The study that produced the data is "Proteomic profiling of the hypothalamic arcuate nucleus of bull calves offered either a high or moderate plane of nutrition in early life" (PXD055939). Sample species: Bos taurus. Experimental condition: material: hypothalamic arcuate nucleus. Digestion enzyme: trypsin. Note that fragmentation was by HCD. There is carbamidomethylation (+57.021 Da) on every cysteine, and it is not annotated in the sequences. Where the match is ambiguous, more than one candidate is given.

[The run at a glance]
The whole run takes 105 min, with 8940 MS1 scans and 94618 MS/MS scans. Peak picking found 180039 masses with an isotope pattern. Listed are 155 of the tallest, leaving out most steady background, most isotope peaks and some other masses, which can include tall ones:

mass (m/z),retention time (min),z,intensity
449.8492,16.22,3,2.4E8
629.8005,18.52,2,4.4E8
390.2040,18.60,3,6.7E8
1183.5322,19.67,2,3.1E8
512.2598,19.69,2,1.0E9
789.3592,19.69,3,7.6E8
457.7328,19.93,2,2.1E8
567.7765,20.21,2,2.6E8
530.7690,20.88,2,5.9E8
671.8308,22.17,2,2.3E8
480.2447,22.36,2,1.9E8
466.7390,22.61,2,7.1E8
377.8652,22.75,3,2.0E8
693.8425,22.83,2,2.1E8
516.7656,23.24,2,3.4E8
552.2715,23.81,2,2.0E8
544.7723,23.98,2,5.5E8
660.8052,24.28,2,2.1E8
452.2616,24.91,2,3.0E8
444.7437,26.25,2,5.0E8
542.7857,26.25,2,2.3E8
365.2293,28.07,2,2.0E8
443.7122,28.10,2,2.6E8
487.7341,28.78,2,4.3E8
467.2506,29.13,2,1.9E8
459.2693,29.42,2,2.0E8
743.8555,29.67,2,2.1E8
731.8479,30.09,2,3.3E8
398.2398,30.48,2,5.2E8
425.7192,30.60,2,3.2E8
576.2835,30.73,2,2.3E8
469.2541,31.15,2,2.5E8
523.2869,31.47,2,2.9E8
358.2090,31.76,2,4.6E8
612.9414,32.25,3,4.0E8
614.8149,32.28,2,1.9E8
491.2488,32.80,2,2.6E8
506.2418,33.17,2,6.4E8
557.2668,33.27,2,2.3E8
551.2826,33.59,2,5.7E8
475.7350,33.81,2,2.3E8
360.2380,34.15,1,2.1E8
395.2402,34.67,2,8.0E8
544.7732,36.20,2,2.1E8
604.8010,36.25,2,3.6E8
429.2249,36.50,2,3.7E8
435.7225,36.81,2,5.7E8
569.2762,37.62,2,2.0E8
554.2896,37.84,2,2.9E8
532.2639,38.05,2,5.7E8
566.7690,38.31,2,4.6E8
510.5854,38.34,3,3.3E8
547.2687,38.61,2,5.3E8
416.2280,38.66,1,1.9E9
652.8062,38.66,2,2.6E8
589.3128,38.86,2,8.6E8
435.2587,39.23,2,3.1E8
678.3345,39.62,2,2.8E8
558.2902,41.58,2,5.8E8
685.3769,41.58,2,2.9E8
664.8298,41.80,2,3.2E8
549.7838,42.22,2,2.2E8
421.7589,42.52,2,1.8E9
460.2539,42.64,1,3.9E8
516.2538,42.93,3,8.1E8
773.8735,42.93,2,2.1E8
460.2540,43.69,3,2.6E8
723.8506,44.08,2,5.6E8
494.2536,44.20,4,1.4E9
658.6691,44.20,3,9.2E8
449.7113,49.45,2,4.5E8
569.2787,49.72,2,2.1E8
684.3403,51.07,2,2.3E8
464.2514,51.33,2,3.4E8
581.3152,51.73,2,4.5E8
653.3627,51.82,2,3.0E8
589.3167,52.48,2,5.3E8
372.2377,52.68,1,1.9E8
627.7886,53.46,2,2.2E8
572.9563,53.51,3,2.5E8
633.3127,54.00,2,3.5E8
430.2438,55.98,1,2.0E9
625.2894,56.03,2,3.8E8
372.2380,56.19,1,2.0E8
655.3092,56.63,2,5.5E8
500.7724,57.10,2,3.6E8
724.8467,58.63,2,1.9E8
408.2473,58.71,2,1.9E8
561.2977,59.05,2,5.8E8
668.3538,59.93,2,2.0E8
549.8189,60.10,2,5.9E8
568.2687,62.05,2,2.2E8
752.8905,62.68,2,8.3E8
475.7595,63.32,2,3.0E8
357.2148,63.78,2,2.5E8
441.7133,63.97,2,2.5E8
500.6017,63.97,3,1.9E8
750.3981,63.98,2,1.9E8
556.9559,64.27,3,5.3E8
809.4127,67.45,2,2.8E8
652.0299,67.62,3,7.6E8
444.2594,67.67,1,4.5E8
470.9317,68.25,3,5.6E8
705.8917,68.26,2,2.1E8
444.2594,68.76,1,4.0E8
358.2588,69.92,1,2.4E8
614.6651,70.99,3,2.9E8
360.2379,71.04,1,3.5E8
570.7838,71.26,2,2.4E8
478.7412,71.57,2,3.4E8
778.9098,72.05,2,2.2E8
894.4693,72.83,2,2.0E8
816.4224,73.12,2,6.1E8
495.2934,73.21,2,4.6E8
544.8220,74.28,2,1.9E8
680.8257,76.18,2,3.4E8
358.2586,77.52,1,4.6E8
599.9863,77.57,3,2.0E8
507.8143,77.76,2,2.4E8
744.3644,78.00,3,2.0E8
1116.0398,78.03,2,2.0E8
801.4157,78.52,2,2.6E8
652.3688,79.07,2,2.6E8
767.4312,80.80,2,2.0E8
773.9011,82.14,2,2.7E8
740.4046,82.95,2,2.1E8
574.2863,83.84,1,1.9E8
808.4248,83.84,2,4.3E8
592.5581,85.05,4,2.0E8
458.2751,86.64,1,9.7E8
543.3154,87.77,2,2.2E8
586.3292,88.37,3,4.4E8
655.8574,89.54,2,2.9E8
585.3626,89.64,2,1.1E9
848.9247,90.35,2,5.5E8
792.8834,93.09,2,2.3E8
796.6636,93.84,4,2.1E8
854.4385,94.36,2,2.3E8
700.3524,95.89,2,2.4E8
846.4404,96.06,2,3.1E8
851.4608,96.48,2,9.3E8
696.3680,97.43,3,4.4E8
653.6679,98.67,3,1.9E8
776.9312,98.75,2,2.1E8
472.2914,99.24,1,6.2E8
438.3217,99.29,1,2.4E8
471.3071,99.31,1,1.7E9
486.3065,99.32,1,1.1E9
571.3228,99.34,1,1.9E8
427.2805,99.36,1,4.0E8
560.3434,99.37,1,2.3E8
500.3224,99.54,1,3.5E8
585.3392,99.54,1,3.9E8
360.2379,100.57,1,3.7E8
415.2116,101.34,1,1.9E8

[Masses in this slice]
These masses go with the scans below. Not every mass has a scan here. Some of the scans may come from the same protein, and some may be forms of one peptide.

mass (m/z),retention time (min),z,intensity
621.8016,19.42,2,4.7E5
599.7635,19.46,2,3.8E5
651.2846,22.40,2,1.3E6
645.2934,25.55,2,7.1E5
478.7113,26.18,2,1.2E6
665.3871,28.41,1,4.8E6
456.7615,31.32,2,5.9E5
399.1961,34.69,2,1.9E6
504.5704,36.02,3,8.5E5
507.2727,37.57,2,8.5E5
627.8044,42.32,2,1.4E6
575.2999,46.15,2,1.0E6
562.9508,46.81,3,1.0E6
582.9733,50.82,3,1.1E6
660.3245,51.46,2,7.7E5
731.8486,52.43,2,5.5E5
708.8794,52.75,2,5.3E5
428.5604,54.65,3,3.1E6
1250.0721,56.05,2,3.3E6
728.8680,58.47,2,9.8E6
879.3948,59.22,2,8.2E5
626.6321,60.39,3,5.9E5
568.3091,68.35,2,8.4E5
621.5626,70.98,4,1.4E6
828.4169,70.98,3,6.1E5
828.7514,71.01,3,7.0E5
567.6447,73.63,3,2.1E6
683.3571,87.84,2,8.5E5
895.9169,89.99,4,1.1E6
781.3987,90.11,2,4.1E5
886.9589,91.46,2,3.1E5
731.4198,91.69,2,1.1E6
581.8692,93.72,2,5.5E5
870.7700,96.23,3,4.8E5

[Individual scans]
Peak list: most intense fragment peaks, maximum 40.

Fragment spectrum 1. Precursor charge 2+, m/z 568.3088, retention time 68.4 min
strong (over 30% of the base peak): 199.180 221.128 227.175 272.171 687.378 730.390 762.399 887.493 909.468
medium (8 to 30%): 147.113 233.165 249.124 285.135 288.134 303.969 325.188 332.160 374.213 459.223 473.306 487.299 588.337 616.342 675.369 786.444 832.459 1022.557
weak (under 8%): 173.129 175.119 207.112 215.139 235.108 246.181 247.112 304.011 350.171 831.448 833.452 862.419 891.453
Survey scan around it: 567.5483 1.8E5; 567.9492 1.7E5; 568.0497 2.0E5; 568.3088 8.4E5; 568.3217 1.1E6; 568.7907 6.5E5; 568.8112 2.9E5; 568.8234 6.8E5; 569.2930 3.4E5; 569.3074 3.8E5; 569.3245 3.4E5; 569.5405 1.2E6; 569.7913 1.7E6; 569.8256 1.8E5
Peak identities:
175.119  y1
374.213  y4
487.299  y5
616.342  y6
687.378  y7
786.444  y8
887.493  y9
249.124  b2
350.171  b3
762.399  b7
332.160  b3-H2O
221.128  a2
Leading candidate: TFTVAELAAGR, probability 0.99

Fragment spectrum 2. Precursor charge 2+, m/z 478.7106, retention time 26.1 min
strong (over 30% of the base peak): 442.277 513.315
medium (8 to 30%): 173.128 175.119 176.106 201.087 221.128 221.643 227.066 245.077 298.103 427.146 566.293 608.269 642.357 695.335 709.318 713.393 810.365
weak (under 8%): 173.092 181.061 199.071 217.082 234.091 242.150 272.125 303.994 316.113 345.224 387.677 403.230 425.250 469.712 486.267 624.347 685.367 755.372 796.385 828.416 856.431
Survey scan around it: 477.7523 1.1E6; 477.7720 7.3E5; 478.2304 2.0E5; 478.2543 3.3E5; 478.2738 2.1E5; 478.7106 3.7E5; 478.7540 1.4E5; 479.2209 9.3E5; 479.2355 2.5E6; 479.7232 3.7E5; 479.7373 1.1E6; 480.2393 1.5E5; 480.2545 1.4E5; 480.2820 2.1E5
Peak identities:
175.119  y1
403.230  y3
566.293  y4
695.335  y5
796.385  y6
234.091  a2
Leading candidate: CTEYLDR, probability 0.90
Likely co-fragmented peptide: EDAEAPGLR, 2+, precursor 479.24. Ions: b2 245.077, b3 316.113, y3 345.224, y4 442.277, y5 513.315, y6 642.357, y7 713.393, y8 828.416

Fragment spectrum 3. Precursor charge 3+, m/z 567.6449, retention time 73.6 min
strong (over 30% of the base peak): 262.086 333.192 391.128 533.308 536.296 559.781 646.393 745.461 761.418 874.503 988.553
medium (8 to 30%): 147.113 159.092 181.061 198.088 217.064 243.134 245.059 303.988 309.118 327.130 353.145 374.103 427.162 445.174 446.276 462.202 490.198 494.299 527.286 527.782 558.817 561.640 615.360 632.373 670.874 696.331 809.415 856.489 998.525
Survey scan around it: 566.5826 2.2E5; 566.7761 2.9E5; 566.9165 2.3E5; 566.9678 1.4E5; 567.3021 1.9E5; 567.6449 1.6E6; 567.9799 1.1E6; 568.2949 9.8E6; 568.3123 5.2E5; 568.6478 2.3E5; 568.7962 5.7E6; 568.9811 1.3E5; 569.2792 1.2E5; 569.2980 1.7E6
Peak identities:
147.113  y1
632.373  y5
761.418  y6
874.503  y7
494.299  y8 2+
558.817  y9 2+
615.360  y10 2+
856.489  y7-H2O
670.874  y11-NH3 2+
198.088  b2-H2O
327.130  b3-NH3
696.331  b6-H2O
809.415  b7-H2O
561.640  precursor-H2O 3+
Leading candidate: QSQQLELLESELRK, probability 0.99
Likely co-fragmented peptide: M(+15.99)NEVISLWK, 2+, precursor 568.29. Ions: b2 262.086, y2 333.192, b3 391.128, y3 446.276, b4 490.198, y4 533.308, y5 646.393, y6 745.461, y8 988.553

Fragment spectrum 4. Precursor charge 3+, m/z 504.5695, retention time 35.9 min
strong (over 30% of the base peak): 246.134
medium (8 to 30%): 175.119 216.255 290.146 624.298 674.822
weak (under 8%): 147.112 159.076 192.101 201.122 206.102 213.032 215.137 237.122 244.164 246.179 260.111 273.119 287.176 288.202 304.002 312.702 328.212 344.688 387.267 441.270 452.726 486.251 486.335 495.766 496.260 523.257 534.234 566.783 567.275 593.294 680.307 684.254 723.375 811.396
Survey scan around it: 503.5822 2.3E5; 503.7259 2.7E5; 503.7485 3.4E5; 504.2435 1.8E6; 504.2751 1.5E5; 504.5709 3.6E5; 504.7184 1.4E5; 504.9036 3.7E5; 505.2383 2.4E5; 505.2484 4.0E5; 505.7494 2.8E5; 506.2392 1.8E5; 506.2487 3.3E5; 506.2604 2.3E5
Peak identities:
175.119  y1
288.202  y2
287.176  y4 2+
344.688  y5 2+
452.726  y7 2+
566.783  y9 2+
624.298  y10 2+
674.822  y11 2+
237.122  a2
Leading candidate: YTDLDTDDRELR, probability 0.99

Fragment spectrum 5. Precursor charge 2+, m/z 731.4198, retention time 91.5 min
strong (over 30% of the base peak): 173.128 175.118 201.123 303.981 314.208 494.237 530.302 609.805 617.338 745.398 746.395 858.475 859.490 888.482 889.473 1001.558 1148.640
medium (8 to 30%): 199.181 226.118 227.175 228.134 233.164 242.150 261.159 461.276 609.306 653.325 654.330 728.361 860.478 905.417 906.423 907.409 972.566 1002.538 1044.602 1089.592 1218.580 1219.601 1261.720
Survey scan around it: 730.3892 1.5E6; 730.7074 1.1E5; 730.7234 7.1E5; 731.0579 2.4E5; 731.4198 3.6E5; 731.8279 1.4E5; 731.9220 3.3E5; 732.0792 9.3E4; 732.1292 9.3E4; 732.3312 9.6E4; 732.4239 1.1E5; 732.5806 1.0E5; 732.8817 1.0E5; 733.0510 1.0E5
Peak identities:
888.482  y9
1001.558  y10
1148.640  y11
1261.720  y12
201.123  b2
314.208  b3
461.276  b4
173.128  a2
Leading candidate: TVLFLGTGDGQLLK, probability 0.90

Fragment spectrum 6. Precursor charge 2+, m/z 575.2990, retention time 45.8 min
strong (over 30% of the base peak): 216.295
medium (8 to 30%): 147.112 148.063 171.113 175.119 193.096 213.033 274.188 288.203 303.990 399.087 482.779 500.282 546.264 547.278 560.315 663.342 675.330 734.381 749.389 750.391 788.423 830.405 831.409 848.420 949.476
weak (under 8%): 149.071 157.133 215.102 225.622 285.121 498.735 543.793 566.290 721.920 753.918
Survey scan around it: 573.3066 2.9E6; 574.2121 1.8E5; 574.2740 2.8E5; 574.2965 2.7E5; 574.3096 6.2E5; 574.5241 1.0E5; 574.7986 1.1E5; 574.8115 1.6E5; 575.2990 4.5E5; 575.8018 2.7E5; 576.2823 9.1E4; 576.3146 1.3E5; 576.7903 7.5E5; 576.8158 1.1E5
Peak identities:
175.119  y1
288.203  y2
500.282  y4
663.342  y5
734.381  y6
848.420  y7
949.476  y8
566.290  precursor-H2O 2+
Leading candidate: LSTNAYPDLR, probability 0.99

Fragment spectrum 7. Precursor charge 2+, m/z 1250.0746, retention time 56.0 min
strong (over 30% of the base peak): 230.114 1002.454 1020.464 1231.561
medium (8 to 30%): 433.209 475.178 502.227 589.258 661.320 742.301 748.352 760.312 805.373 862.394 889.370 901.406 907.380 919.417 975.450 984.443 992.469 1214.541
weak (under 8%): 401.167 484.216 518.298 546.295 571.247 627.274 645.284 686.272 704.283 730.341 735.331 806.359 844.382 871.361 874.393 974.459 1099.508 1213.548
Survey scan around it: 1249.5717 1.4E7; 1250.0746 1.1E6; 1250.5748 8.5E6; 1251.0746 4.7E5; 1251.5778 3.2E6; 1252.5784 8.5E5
Peak identities:
919.417  y7
975.450  y17 2+
401.167  b4
805.373  b8
862.394  b9
901.406  y7-H2O
844.382  b9-H2O
Leading candidate: EDGVFVASGSCLDQLDYSLEHR via the M+2 peak, probability 0.55

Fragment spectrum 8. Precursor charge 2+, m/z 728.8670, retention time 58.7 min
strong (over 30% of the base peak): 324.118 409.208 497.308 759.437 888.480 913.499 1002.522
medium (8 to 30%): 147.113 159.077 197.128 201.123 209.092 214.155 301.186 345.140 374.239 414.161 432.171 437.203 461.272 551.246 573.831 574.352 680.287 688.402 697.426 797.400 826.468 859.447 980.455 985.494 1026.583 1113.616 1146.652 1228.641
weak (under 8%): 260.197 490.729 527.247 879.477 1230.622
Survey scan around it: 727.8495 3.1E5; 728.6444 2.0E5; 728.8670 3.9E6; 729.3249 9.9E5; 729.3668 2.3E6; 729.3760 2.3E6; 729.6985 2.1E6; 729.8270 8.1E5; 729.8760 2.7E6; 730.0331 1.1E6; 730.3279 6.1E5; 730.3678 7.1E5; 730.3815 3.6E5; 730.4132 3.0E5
Peak identities:
147.113  y1
260.197  y2
374.239  y3
461.272  y4
574.352  y5
688.402  y6
759.437  y7
888.480  y8
1002.522  y9
1230.622  y11
985.494  y9-NH3
209.092  b2-H2O
324.118  b3-H2O
437.203  b4-H2O
551.246  b5-H2O
680.287  b6-H2O
201.123  internal LS
Leading candidate: EPDLNEANLSNLK, probability 0.99

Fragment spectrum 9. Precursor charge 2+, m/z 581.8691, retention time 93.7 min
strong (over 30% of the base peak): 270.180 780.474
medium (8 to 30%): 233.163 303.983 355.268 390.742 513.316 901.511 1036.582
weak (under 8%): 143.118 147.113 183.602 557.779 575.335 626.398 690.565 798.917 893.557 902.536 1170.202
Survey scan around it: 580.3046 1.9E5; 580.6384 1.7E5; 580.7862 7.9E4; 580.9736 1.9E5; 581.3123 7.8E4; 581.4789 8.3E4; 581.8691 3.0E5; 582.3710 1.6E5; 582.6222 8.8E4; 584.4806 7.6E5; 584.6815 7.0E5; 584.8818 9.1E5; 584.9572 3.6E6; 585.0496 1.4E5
Peak identities:
513.316  y5
626.398  y6
780.474  y8
390.742  y8 2+
893.557  y9
270.180  b3
Leading candidate: VGILPGLGALPR, probability 0.90

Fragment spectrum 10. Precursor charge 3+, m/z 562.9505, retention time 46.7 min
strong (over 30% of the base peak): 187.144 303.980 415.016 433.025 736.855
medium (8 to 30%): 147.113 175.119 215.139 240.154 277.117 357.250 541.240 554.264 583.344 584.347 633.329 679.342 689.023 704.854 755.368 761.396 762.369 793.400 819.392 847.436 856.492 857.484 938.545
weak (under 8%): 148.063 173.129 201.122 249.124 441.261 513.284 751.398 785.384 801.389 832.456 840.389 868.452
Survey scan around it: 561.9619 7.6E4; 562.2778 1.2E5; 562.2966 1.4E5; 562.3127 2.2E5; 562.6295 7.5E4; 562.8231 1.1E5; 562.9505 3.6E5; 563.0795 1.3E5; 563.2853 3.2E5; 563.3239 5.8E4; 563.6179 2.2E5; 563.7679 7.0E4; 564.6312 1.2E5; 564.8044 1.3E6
Peak identities:
147.113  y1
357.250  y3
633.329  y5
762.369  y6
819.392  y7
679.342  y12 2+
736.855  y13 2+
793.400  y14 2+
215.139  b2
755.368  b7
868.452  b8
801.389  y7-H2O
704.854  y13-CH4SO 2+
761.396  y14-CH4SO 2+
187.144  a2
Leading candidate: TLDRPGDLGEM(+15.99)EPLK, probability 0.99

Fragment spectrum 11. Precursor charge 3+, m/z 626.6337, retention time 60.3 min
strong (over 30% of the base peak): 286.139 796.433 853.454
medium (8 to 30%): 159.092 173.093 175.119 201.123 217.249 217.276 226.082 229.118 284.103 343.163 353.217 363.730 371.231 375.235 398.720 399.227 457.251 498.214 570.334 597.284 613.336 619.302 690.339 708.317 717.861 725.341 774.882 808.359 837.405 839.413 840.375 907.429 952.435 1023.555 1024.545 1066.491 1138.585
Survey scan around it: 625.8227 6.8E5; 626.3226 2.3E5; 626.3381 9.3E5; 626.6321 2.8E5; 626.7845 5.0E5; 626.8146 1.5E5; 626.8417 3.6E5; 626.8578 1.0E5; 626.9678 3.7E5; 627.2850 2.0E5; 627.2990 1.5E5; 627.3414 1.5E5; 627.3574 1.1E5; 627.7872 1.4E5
Peak identities:
175.119  y1
498.214  y3
597.284  y4
725.341  y5
840.375  y6
717.861  y11 2+
774.882  y12 2+
839.413  y13 2+
708.317  y5-NH3
808.359  b7-H2O
907.429  b8-H2O
173.093  a2
343.163  internal DQV
Leading candidate: EAENPREVLDQVCYR, probability 0.99
Likely co-fragmented peptide: IDGLGPELGAGPR, 2+, precursor 626.34. Ions: b2 229.118, b3 286.139, b4 399.227, y5 457.251, y6 570.334, y8 796.433, y9 853.454, y11 1023.555, y12 1138.585

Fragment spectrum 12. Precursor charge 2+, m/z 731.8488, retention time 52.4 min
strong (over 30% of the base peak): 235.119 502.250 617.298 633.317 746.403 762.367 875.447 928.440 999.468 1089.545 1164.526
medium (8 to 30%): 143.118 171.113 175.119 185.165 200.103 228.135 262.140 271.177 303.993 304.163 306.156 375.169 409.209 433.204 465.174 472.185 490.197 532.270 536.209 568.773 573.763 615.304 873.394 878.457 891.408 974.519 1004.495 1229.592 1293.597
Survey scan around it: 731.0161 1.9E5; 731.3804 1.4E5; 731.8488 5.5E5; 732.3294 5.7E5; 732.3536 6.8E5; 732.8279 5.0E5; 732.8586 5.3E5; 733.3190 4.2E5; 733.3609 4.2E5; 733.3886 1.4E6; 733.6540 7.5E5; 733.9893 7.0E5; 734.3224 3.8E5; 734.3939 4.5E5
Peak identities:
502.250  y4
762.367  y6
891.408  y7
1004.495  y8
1164.526  y9
200.103  b3
873.394  y7-H2O
573.763  y9-H2O 2+
Leading candidate: AAGVCLEPYPEEK, probability 0.99
Likely co-fragmented peptide: VAGM(+15.99)DVELTVEER, 2+, precursor 732.36. Ions: b2 171.113, y1 175.119, b3 228.135, y2 304.163, b4 375.169, y3 433.204, b5 490.197, y4 532.270, y5 633.317, y6 746.403, y7 875.447, y8 974.519, y9 1089.545, y11 1293.597

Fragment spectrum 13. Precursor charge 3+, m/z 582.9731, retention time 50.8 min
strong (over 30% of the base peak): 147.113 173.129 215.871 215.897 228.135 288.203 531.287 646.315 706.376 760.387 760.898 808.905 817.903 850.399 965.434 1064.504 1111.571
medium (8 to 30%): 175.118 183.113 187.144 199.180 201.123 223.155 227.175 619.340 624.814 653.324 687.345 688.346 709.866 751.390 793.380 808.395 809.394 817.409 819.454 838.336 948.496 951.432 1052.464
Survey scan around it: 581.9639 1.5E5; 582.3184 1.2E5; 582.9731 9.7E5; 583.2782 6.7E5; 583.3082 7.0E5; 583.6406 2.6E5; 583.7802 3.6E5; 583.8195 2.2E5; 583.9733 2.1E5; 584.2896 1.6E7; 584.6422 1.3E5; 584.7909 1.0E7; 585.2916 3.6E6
Peak identities:
147.113  y1
619.340  y6
706.376  y7
819.454  y8
948.496  y9
1111.571  y10
624.814  y11 2+
653.324  y12 2+
709.866  y13 2+
760.387  y14 2+
817.409  y15 2+
228.135  b2
751.390  y14-H2O 2+
808.905  y15-NH3 2+
Leading candidate: LNTIGHYEISNGSTIK, probability 0.99

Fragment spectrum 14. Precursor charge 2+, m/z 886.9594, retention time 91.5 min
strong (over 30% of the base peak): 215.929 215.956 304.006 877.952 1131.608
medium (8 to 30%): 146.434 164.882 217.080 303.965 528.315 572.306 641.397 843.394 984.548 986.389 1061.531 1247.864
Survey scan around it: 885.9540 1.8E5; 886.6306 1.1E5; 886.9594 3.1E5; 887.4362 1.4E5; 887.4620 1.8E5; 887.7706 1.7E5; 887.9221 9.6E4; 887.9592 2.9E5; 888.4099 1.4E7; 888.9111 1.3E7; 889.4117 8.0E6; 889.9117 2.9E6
Peak identities:
528.315  y5
641.397  y6
984.548  y9
1131.608  y10
877.952  precursor-H2O 2+
Leading candidate: QPSESIFLDDLGPNLK, probability 0.90

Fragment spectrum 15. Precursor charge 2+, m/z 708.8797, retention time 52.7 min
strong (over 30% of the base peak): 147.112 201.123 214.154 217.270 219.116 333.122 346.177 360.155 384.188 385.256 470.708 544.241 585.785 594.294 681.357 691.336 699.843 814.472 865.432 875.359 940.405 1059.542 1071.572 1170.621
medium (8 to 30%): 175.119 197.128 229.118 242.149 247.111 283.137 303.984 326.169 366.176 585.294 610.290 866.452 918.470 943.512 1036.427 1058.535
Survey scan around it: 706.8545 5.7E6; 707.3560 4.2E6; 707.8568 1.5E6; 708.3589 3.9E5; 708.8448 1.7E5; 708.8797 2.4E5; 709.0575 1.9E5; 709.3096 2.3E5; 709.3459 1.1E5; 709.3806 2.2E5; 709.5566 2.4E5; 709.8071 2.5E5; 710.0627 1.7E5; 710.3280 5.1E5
Peak identities:
175.119  y1
385.256  y3
814.472  y7
943.512  y8
1071.572  y9
1170.621  y10
247.111  b2
346.177  b3
219.116  a2
Leading candidate: M(+15.99)VVQESQLTPLR, probability 0.99

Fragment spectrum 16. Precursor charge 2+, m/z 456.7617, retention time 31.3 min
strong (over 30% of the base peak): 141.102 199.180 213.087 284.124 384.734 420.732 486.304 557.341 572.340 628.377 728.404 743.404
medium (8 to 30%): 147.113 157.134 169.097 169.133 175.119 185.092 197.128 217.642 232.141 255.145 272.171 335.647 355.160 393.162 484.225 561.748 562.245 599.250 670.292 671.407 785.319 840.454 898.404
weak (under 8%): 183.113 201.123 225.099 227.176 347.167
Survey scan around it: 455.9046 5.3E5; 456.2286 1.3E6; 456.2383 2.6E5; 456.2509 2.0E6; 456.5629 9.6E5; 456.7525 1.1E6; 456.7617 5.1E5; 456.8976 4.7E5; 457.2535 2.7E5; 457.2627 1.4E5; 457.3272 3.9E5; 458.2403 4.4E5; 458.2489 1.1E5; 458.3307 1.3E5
Peak identities:
147.113  y1
572.340  y6
671.407  y7
384.734  y8 2+
Leading candidate: GSPVGSPALK, probability 0.90
Likely co-fragmented peptide: APDAATLPR, 2+, precursor 456.25. Ions: b2 169.097, y1 175.119, y2 272.171, b3 284.124, b4 355.160, y4 486.304, y5 557.341, y6 628.377, y7 743.404, y8 840.454

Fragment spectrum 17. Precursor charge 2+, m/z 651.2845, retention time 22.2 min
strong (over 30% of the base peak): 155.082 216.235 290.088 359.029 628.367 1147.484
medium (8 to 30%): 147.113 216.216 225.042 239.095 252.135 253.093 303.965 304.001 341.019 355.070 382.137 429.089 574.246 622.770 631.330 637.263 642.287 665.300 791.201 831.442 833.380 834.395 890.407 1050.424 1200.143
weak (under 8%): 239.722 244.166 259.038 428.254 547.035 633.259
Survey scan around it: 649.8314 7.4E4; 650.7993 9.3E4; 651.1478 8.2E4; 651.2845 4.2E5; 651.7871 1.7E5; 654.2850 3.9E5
Peak identities:
147.113  y1
637.263  y5
833.380  y7
890.407  y8
1050.424  y9
1147.484  y10
574.246  y10 2+
622.770  y11 2+
155.082  b2
252.135  b3
665.300  b7
642.287  precursor-H2O 2+
Leading candidate: GPPCGPVSCNEK, probability 0.99

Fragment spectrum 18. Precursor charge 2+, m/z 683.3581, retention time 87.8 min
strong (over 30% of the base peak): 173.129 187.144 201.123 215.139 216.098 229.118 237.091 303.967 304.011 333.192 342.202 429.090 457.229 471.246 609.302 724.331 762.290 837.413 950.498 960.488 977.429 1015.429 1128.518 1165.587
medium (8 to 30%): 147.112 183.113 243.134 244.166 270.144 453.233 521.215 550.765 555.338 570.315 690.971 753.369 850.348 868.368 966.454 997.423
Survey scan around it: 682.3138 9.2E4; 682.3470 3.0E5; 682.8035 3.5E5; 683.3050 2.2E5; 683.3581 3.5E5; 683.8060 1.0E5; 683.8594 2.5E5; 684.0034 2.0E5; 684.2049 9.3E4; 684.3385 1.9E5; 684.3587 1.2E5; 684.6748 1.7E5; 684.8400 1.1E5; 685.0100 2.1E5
Peak identities:
147.112  y1
333.192  y2
609.302  y4
724.331  y5
837.413  y6
950.498  y7
1165.587  y9
201.123  b2
183.113  b2-H2O
270.144  b3-H2O
173.129  a2
342.202  internal LID
Leading candidate: VTSQLIDFEWK, probability 0.99

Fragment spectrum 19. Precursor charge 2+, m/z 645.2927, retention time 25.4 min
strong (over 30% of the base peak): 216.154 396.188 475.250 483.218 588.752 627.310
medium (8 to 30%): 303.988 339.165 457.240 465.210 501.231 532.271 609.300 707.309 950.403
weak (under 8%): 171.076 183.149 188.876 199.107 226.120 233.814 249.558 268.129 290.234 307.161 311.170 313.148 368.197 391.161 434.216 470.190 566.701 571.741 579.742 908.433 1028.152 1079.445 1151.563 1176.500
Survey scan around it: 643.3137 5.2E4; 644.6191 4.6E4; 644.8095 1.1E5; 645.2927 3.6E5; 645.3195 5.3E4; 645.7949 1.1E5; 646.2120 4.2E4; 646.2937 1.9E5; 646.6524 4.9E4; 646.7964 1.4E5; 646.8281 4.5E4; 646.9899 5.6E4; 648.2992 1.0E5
Peak identities:
434.216  y3
707.309  y6
950.403  y8
1079.445  y9
1176.500  y10
588.752  y10 2+
579.742  y10-H2O 2+
183.149  a2
Leading candidate: IPENESADVCR, probability 0.99

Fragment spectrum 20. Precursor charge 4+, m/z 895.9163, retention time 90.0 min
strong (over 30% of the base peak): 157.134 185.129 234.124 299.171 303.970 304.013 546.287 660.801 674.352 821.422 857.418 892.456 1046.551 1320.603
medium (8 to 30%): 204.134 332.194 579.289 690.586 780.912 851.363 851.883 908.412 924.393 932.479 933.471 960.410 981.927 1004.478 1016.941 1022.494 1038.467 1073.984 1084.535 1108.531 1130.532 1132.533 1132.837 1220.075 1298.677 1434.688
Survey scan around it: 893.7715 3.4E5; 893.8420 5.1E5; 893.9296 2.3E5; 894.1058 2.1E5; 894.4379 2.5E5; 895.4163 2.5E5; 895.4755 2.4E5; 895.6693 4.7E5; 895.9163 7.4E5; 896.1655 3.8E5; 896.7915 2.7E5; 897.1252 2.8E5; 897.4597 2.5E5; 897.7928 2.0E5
Peak identities:
204.134  y2
332.194  y3
546.287  y5
674.352  y6
821.422  y7
892.456  y8
1108.531  y10
1320.603  y12
660.801  y12 2+
1220.075  y21 2+
185.129  b2
299.171  b3
960.410  b16 2+
1016.941  b17 2+
1004.478  y9-NH3
157.134  a2
Leading candidate: IANFTSDVEYTEDHCHLILPDSEAFQDVQGK via the M+2 peak, probability 0.90

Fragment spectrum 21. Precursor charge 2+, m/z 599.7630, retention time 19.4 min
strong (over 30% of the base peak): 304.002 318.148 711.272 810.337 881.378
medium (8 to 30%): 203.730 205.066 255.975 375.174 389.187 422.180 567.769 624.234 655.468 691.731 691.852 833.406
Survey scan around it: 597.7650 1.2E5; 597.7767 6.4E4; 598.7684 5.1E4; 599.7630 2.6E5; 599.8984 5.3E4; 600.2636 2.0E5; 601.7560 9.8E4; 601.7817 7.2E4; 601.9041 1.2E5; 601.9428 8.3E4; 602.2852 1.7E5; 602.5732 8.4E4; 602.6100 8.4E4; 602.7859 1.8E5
Peak identities:
422.180  y3
624.234  y5
711.272  y6
810.337  y7
881.378  y8
318.148  b3
389.187  b4
205.066  internal GM(+15.99)
Leading candidate: LGM(+15.99)AVSSDSCR, probability 0.99

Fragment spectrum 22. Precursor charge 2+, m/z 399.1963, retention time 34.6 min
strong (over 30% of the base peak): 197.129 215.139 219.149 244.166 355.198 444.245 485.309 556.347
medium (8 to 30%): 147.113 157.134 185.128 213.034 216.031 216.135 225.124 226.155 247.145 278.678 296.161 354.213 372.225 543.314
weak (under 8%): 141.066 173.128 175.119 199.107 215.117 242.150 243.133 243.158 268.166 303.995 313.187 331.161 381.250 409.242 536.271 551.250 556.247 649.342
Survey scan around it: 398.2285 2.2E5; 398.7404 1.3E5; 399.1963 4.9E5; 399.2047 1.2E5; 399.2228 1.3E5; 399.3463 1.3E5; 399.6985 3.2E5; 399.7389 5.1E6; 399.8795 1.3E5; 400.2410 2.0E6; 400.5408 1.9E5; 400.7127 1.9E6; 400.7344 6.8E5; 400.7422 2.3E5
Peak identities: none
Leading candidate: none found

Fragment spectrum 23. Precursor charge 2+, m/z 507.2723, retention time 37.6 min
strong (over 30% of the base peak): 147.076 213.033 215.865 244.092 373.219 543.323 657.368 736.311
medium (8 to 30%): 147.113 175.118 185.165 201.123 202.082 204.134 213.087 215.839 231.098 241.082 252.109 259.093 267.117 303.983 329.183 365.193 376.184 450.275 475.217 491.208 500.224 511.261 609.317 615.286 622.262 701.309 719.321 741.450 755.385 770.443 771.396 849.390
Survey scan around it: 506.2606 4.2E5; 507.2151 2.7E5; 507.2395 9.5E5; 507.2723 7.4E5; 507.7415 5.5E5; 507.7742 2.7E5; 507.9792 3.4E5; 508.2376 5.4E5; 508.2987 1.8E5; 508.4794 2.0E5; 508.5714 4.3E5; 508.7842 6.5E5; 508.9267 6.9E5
Peak identities:
175.118  y1
373.219  y3
543.323  y5
657.368  y6
329.183  y6 2+
770.443  y7
244.092  b3
Leading candidate: GADINGLPTR, probability 0.99

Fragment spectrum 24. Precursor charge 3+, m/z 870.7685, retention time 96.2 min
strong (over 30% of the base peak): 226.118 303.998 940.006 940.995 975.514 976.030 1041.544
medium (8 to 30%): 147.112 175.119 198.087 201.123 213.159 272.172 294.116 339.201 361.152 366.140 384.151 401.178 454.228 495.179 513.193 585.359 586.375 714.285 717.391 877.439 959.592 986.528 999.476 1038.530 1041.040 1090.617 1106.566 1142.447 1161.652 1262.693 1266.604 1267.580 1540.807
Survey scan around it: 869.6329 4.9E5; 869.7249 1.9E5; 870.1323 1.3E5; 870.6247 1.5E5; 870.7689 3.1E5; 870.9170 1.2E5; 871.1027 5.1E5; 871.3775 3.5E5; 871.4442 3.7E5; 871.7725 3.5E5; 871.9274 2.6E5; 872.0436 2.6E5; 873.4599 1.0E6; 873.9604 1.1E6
Peak identities:
147.112  y1
585.359  y5
959.592  y8
1090.617  y9
1161.652  y10
1262.693  y11
1540.807  y13
940.006  y16 2+
975.514  y17 2+
1041.040  y18 2+
401.178  b5
198.087  b3-H2O
384.151  b5-NH3
513.193  b6-NH3
714.285  b8-H2O
213.159  internal IV
226.118  internal PQ
339.201  internal PQI
454.228  internal PQID
1041.544  y18 2+ 13C
Leading candidate: GGTNAEMAPQIDYTAMVFKPIVEK, probability 0.90

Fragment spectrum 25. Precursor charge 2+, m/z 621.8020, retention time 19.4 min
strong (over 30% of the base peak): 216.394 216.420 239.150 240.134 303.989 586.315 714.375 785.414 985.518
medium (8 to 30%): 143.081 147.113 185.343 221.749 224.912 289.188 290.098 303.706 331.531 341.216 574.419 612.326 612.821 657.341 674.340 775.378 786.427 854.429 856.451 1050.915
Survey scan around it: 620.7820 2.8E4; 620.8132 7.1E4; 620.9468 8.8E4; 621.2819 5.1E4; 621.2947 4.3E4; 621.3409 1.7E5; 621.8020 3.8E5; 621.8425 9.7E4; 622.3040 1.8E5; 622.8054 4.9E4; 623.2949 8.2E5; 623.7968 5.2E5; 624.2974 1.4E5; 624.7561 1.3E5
Peak identities:
147.113  y1
289.188  y3
586.315  y6
714.375  y8
785.414  y9
856.451  y10
143.081  b2
240.134  internal APA
Leading candidate: AAEDAAGAPAEAAK, probability 0.99

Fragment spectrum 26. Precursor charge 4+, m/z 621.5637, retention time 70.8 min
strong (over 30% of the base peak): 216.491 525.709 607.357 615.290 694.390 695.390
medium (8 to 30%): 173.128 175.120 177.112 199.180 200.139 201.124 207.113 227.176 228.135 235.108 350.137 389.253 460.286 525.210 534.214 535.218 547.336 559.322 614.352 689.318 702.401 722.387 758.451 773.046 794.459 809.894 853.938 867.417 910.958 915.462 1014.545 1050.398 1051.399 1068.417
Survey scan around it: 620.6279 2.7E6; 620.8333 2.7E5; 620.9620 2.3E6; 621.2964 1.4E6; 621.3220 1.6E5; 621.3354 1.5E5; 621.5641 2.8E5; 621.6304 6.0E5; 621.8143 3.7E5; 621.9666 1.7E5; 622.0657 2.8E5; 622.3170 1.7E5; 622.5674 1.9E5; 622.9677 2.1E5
Peak identities:
175.120  y1
559.322  y5
722.387  y6
853.938  y15 2+
910.958  y16 2+
235.108  b2
350.137  b3
228.135  y4-NH3 2+
207.113  a2
Leading candidate: FSDLSLNGPQDHSHLLYSTVPR, probability 0.90
Likely co-fragmented peptide: QDWEHAANDVSFATIR, 3+, precursor 620.63. Ions: y3 389.253, y4 460.286, y5 607.357, y6 694.390

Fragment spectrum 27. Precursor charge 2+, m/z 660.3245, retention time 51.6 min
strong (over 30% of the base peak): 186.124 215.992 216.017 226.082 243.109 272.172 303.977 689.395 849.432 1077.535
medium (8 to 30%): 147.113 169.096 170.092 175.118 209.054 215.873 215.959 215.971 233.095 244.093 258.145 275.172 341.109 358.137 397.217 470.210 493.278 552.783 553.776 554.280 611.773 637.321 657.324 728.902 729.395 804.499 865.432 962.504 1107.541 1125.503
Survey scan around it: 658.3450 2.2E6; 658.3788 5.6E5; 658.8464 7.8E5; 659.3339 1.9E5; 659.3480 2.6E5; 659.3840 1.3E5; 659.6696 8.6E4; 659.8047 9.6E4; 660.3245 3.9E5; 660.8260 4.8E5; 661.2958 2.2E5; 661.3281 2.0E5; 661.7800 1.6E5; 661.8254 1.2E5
Peak identities:
147.113  y1
275.172  y2
493.278  y4
689.395  y6
849.432  y7
962.504  y8
1077.535  y9
243.109  b2
358.137  b3
258.145  y2-NH3
226.082  b2-NH3
341.109  b3-NH3
Leading candidate: NQDLCPVAFQK, probability 0.99

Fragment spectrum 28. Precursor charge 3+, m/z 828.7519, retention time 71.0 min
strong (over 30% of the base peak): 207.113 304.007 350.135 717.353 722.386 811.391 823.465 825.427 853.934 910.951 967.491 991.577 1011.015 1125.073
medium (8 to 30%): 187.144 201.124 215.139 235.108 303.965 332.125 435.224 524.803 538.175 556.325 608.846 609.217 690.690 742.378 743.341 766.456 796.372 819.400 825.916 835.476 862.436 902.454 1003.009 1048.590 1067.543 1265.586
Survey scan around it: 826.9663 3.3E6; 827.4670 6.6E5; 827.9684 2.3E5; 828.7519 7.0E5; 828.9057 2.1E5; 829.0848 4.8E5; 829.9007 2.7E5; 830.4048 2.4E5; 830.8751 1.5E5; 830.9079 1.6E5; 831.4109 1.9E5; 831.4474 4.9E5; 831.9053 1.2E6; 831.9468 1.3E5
Peak identities:
722.386  y6
835.476  y7
825.427  y14 2+
853.934  y15 2+
910.951  y16 2+
967.491  y17 2+
1011.015  y18 2+
1067.543  y19 2+
1125.073  y20 2+
235.108  b2
350.135  b3
902.454  y16-NH3 2+
332.125  b3-H2O
207.113  a2
201.124  internal LS
Leading candidate: FSDLSLNGPQDHSHLLYSTVPR via the M+1 peak, probability 0.90

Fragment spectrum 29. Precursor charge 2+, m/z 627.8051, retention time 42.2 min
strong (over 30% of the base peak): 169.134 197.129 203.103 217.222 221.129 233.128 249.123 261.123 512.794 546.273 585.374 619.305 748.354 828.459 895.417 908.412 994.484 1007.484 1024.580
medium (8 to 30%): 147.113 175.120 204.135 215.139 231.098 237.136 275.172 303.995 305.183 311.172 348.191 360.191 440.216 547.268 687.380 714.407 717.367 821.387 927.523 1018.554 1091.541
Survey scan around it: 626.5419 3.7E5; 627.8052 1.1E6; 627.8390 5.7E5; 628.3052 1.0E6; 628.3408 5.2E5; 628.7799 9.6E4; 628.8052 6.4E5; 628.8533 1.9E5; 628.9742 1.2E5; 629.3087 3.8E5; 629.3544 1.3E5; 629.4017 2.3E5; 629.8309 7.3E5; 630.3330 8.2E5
Peak identities:
147.113  y1
204.135  y2
305.183  y3
619.305  y6
748.354  y7
895.417  y8
994.484  y9
1091.541  y10
546.273  y10 2+
261.123  b2
360.191  b3
821.387  b7
233.128  a2
Leading candidate: YPVFEGQETGK, probability 0.99
Likely co-fragmented peptide: TEPVNEPVLTR, 2+, precursor 627.84. Ions: y1 175.120, b2 231.098, y5 585.374, y7 828.459, y8 927.523, y9 1024.580

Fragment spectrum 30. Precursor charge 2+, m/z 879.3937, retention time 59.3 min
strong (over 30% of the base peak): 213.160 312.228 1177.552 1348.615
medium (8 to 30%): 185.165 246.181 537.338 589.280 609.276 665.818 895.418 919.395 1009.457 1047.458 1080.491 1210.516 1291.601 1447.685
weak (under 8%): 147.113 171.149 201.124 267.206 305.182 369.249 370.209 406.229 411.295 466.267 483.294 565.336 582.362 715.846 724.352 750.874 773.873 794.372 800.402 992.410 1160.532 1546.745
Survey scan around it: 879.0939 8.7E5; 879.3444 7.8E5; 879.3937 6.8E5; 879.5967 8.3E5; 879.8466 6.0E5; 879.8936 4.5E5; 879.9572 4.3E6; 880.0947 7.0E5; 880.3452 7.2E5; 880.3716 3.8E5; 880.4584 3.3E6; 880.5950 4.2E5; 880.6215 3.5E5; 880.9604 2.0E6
Peak identities:
919.395  y7
1047.458  y8
1210.516  y9
201.124  b2
Leading candidate: SLEFAYQPETQECR, probability 0.90

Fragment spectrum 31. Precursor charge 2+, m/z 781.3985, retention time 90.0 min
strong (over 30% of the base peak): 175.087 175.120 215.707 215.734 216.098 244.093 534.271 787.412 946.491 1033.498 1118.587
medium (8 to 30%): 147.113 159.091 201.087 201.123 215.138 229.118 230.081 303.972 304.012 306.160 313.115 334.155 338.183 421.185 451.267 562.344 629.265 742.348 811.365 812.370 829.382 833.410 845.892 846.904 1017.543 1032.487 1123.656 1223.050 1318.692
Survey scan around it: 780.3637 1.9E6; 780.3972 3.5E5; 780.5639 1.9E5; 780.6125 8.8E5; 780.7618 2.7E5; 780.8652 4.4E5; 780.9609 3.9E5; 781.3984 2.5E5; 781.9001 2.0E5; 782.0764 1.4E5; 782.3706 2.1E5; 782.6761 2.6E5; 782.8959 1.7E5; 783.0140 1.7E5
Peak identities:
147.113  y1
421.185  y3
534.271  y4
833.410  y7
946.491  y8
1017.543  y9
1118.587  y10
1318.692  y12
244.093  b2
313.115  b3-H2O
216.098  a2
Leading candidate: NESLTALDALICNK, probability 0.99

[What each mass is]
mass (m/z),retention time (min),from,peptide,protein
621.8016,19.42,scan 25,AAEDAAGAPAEAAK,CTTNBP2
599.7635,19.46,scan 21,LGM(+15.99)AVSSDSCR,COMMD6
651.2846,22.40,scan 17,GPPCGPVSCNEK,a variant or close relative of PSME1
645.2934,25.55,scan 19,IPENESADVCR,PLXNC1
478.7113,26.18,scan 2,CTEYLDR,VPS4B
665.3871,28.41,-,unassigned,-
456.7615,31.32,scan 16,GSPVGSPALK,FREM2
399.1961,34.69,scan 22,unassigned,-
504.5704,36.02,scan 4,YTDLDTDDRELR,FREM2
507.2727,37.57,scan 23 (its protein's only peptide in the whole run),GADINGLPTR,UPF0729 protein C18orf32 homolog (Q3ZC78) (rests on one peptide)
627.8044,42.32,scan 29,YPVFEGQETGK,GARS1
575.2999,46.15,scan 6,LSTNAYPDLR,PROS1
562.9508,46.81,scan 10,TLDRPGDLGEM(+15.99)EPLK,CTNND1
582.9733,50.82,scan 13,LNTIGHYEISNGSTIK,PLXNC1
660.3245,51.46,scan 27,NQDLCPVAFQK,PLXNC1
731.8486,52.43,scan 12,AAGVCLEPYPEEK,MICU1
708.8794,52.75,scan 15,M(+15.99)VVQESQLTPLR,FREM2
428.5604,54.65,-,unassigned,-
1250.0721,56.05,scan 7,EDGVFVASGSCLDQLDYSLEHR via the M+2 peak (uncertain),"PLXNC1, if the peptide is right"
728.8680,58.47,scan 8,EPDLNEANLSNLK,PSME1
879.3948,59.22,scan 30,SLEFAYQPETQECR,FREM2
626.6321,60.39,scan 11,EAENPREVLDQVCYR,SF3A1
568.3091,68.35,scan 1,TFTVAELAAGR,FREM2
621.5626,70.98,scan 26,FSDLSLNGPQDHSHLLYSTVPR,CTNND1
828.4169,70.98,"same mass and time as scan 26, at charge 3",FSDLSLNGPQDHSHLLYSTVPR,CTNND1
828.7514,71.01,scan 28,FSDLSLNGPQDHSHLLYSTVPR via the M+1 peak,CTNND1
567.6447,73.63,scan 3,QSQQLELLESELRK,PLXNC1
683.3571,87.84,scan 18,VTSQLIDFEWK,COMMD6
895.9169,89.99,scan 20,IANFTSDVEYTEDHCHLILPDSEAFQDVQGK via the M+2 peak,PLXNC1
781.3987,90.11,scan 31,NESLTALDALICNK,PLXNC1
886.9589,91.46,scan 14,QPSESIFLDDLGPNLK,Acyl-CoA dehydrogenase family member 10 (A0AAA9TJ26)
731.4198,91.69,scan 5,TVLFLGTGDGQLLK,PLXNC1
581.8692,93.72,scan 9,VGILPGLGALPR,FREM2
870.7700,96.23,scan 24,GGTNAEMAPQIDYTAMVFKPIVEK,RTCA

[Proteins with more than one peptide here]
- Scans 1, 4, 9, 15, 16 and 30: 6 peptides of FRAS1-related extracellular matrix protein 2 (FREM2, F1MFH3). These scans cover residues 204-229, 290-299, 506-516, 711-722 and 728-739 of its 3172 residues.
- Scans 3, 5, 13, 19, 20, 27 and 31: 7 peptides of Plexin-C1 (PLXNC1, A0A3Q1LTZ7). These scans cover residues 391-404, 633-643, 984-997, 1057-1070, 1215-1225, 1293-1308 and 1313-1343 of its 1589 residues. Scan 7 may belong here too.
- Scans 8 and 17: 2 peptides of Proteasome activator complex subunit 1 (PSME1, Q4U5R3) or of its close relatives.
- Scans 10, 26 and 28: 2 peptides of Catenin delta 1 (CTNND1, A0ABI0NUK1). These scans cover residues 80-101 and 910-924 of its 983 residues.
- Scans 18 and 21: 2 peptides of COMM domain-containing protein 6 (COMMD6, Q2KIY0). These scans cover residues 15-36 of its 85 residues.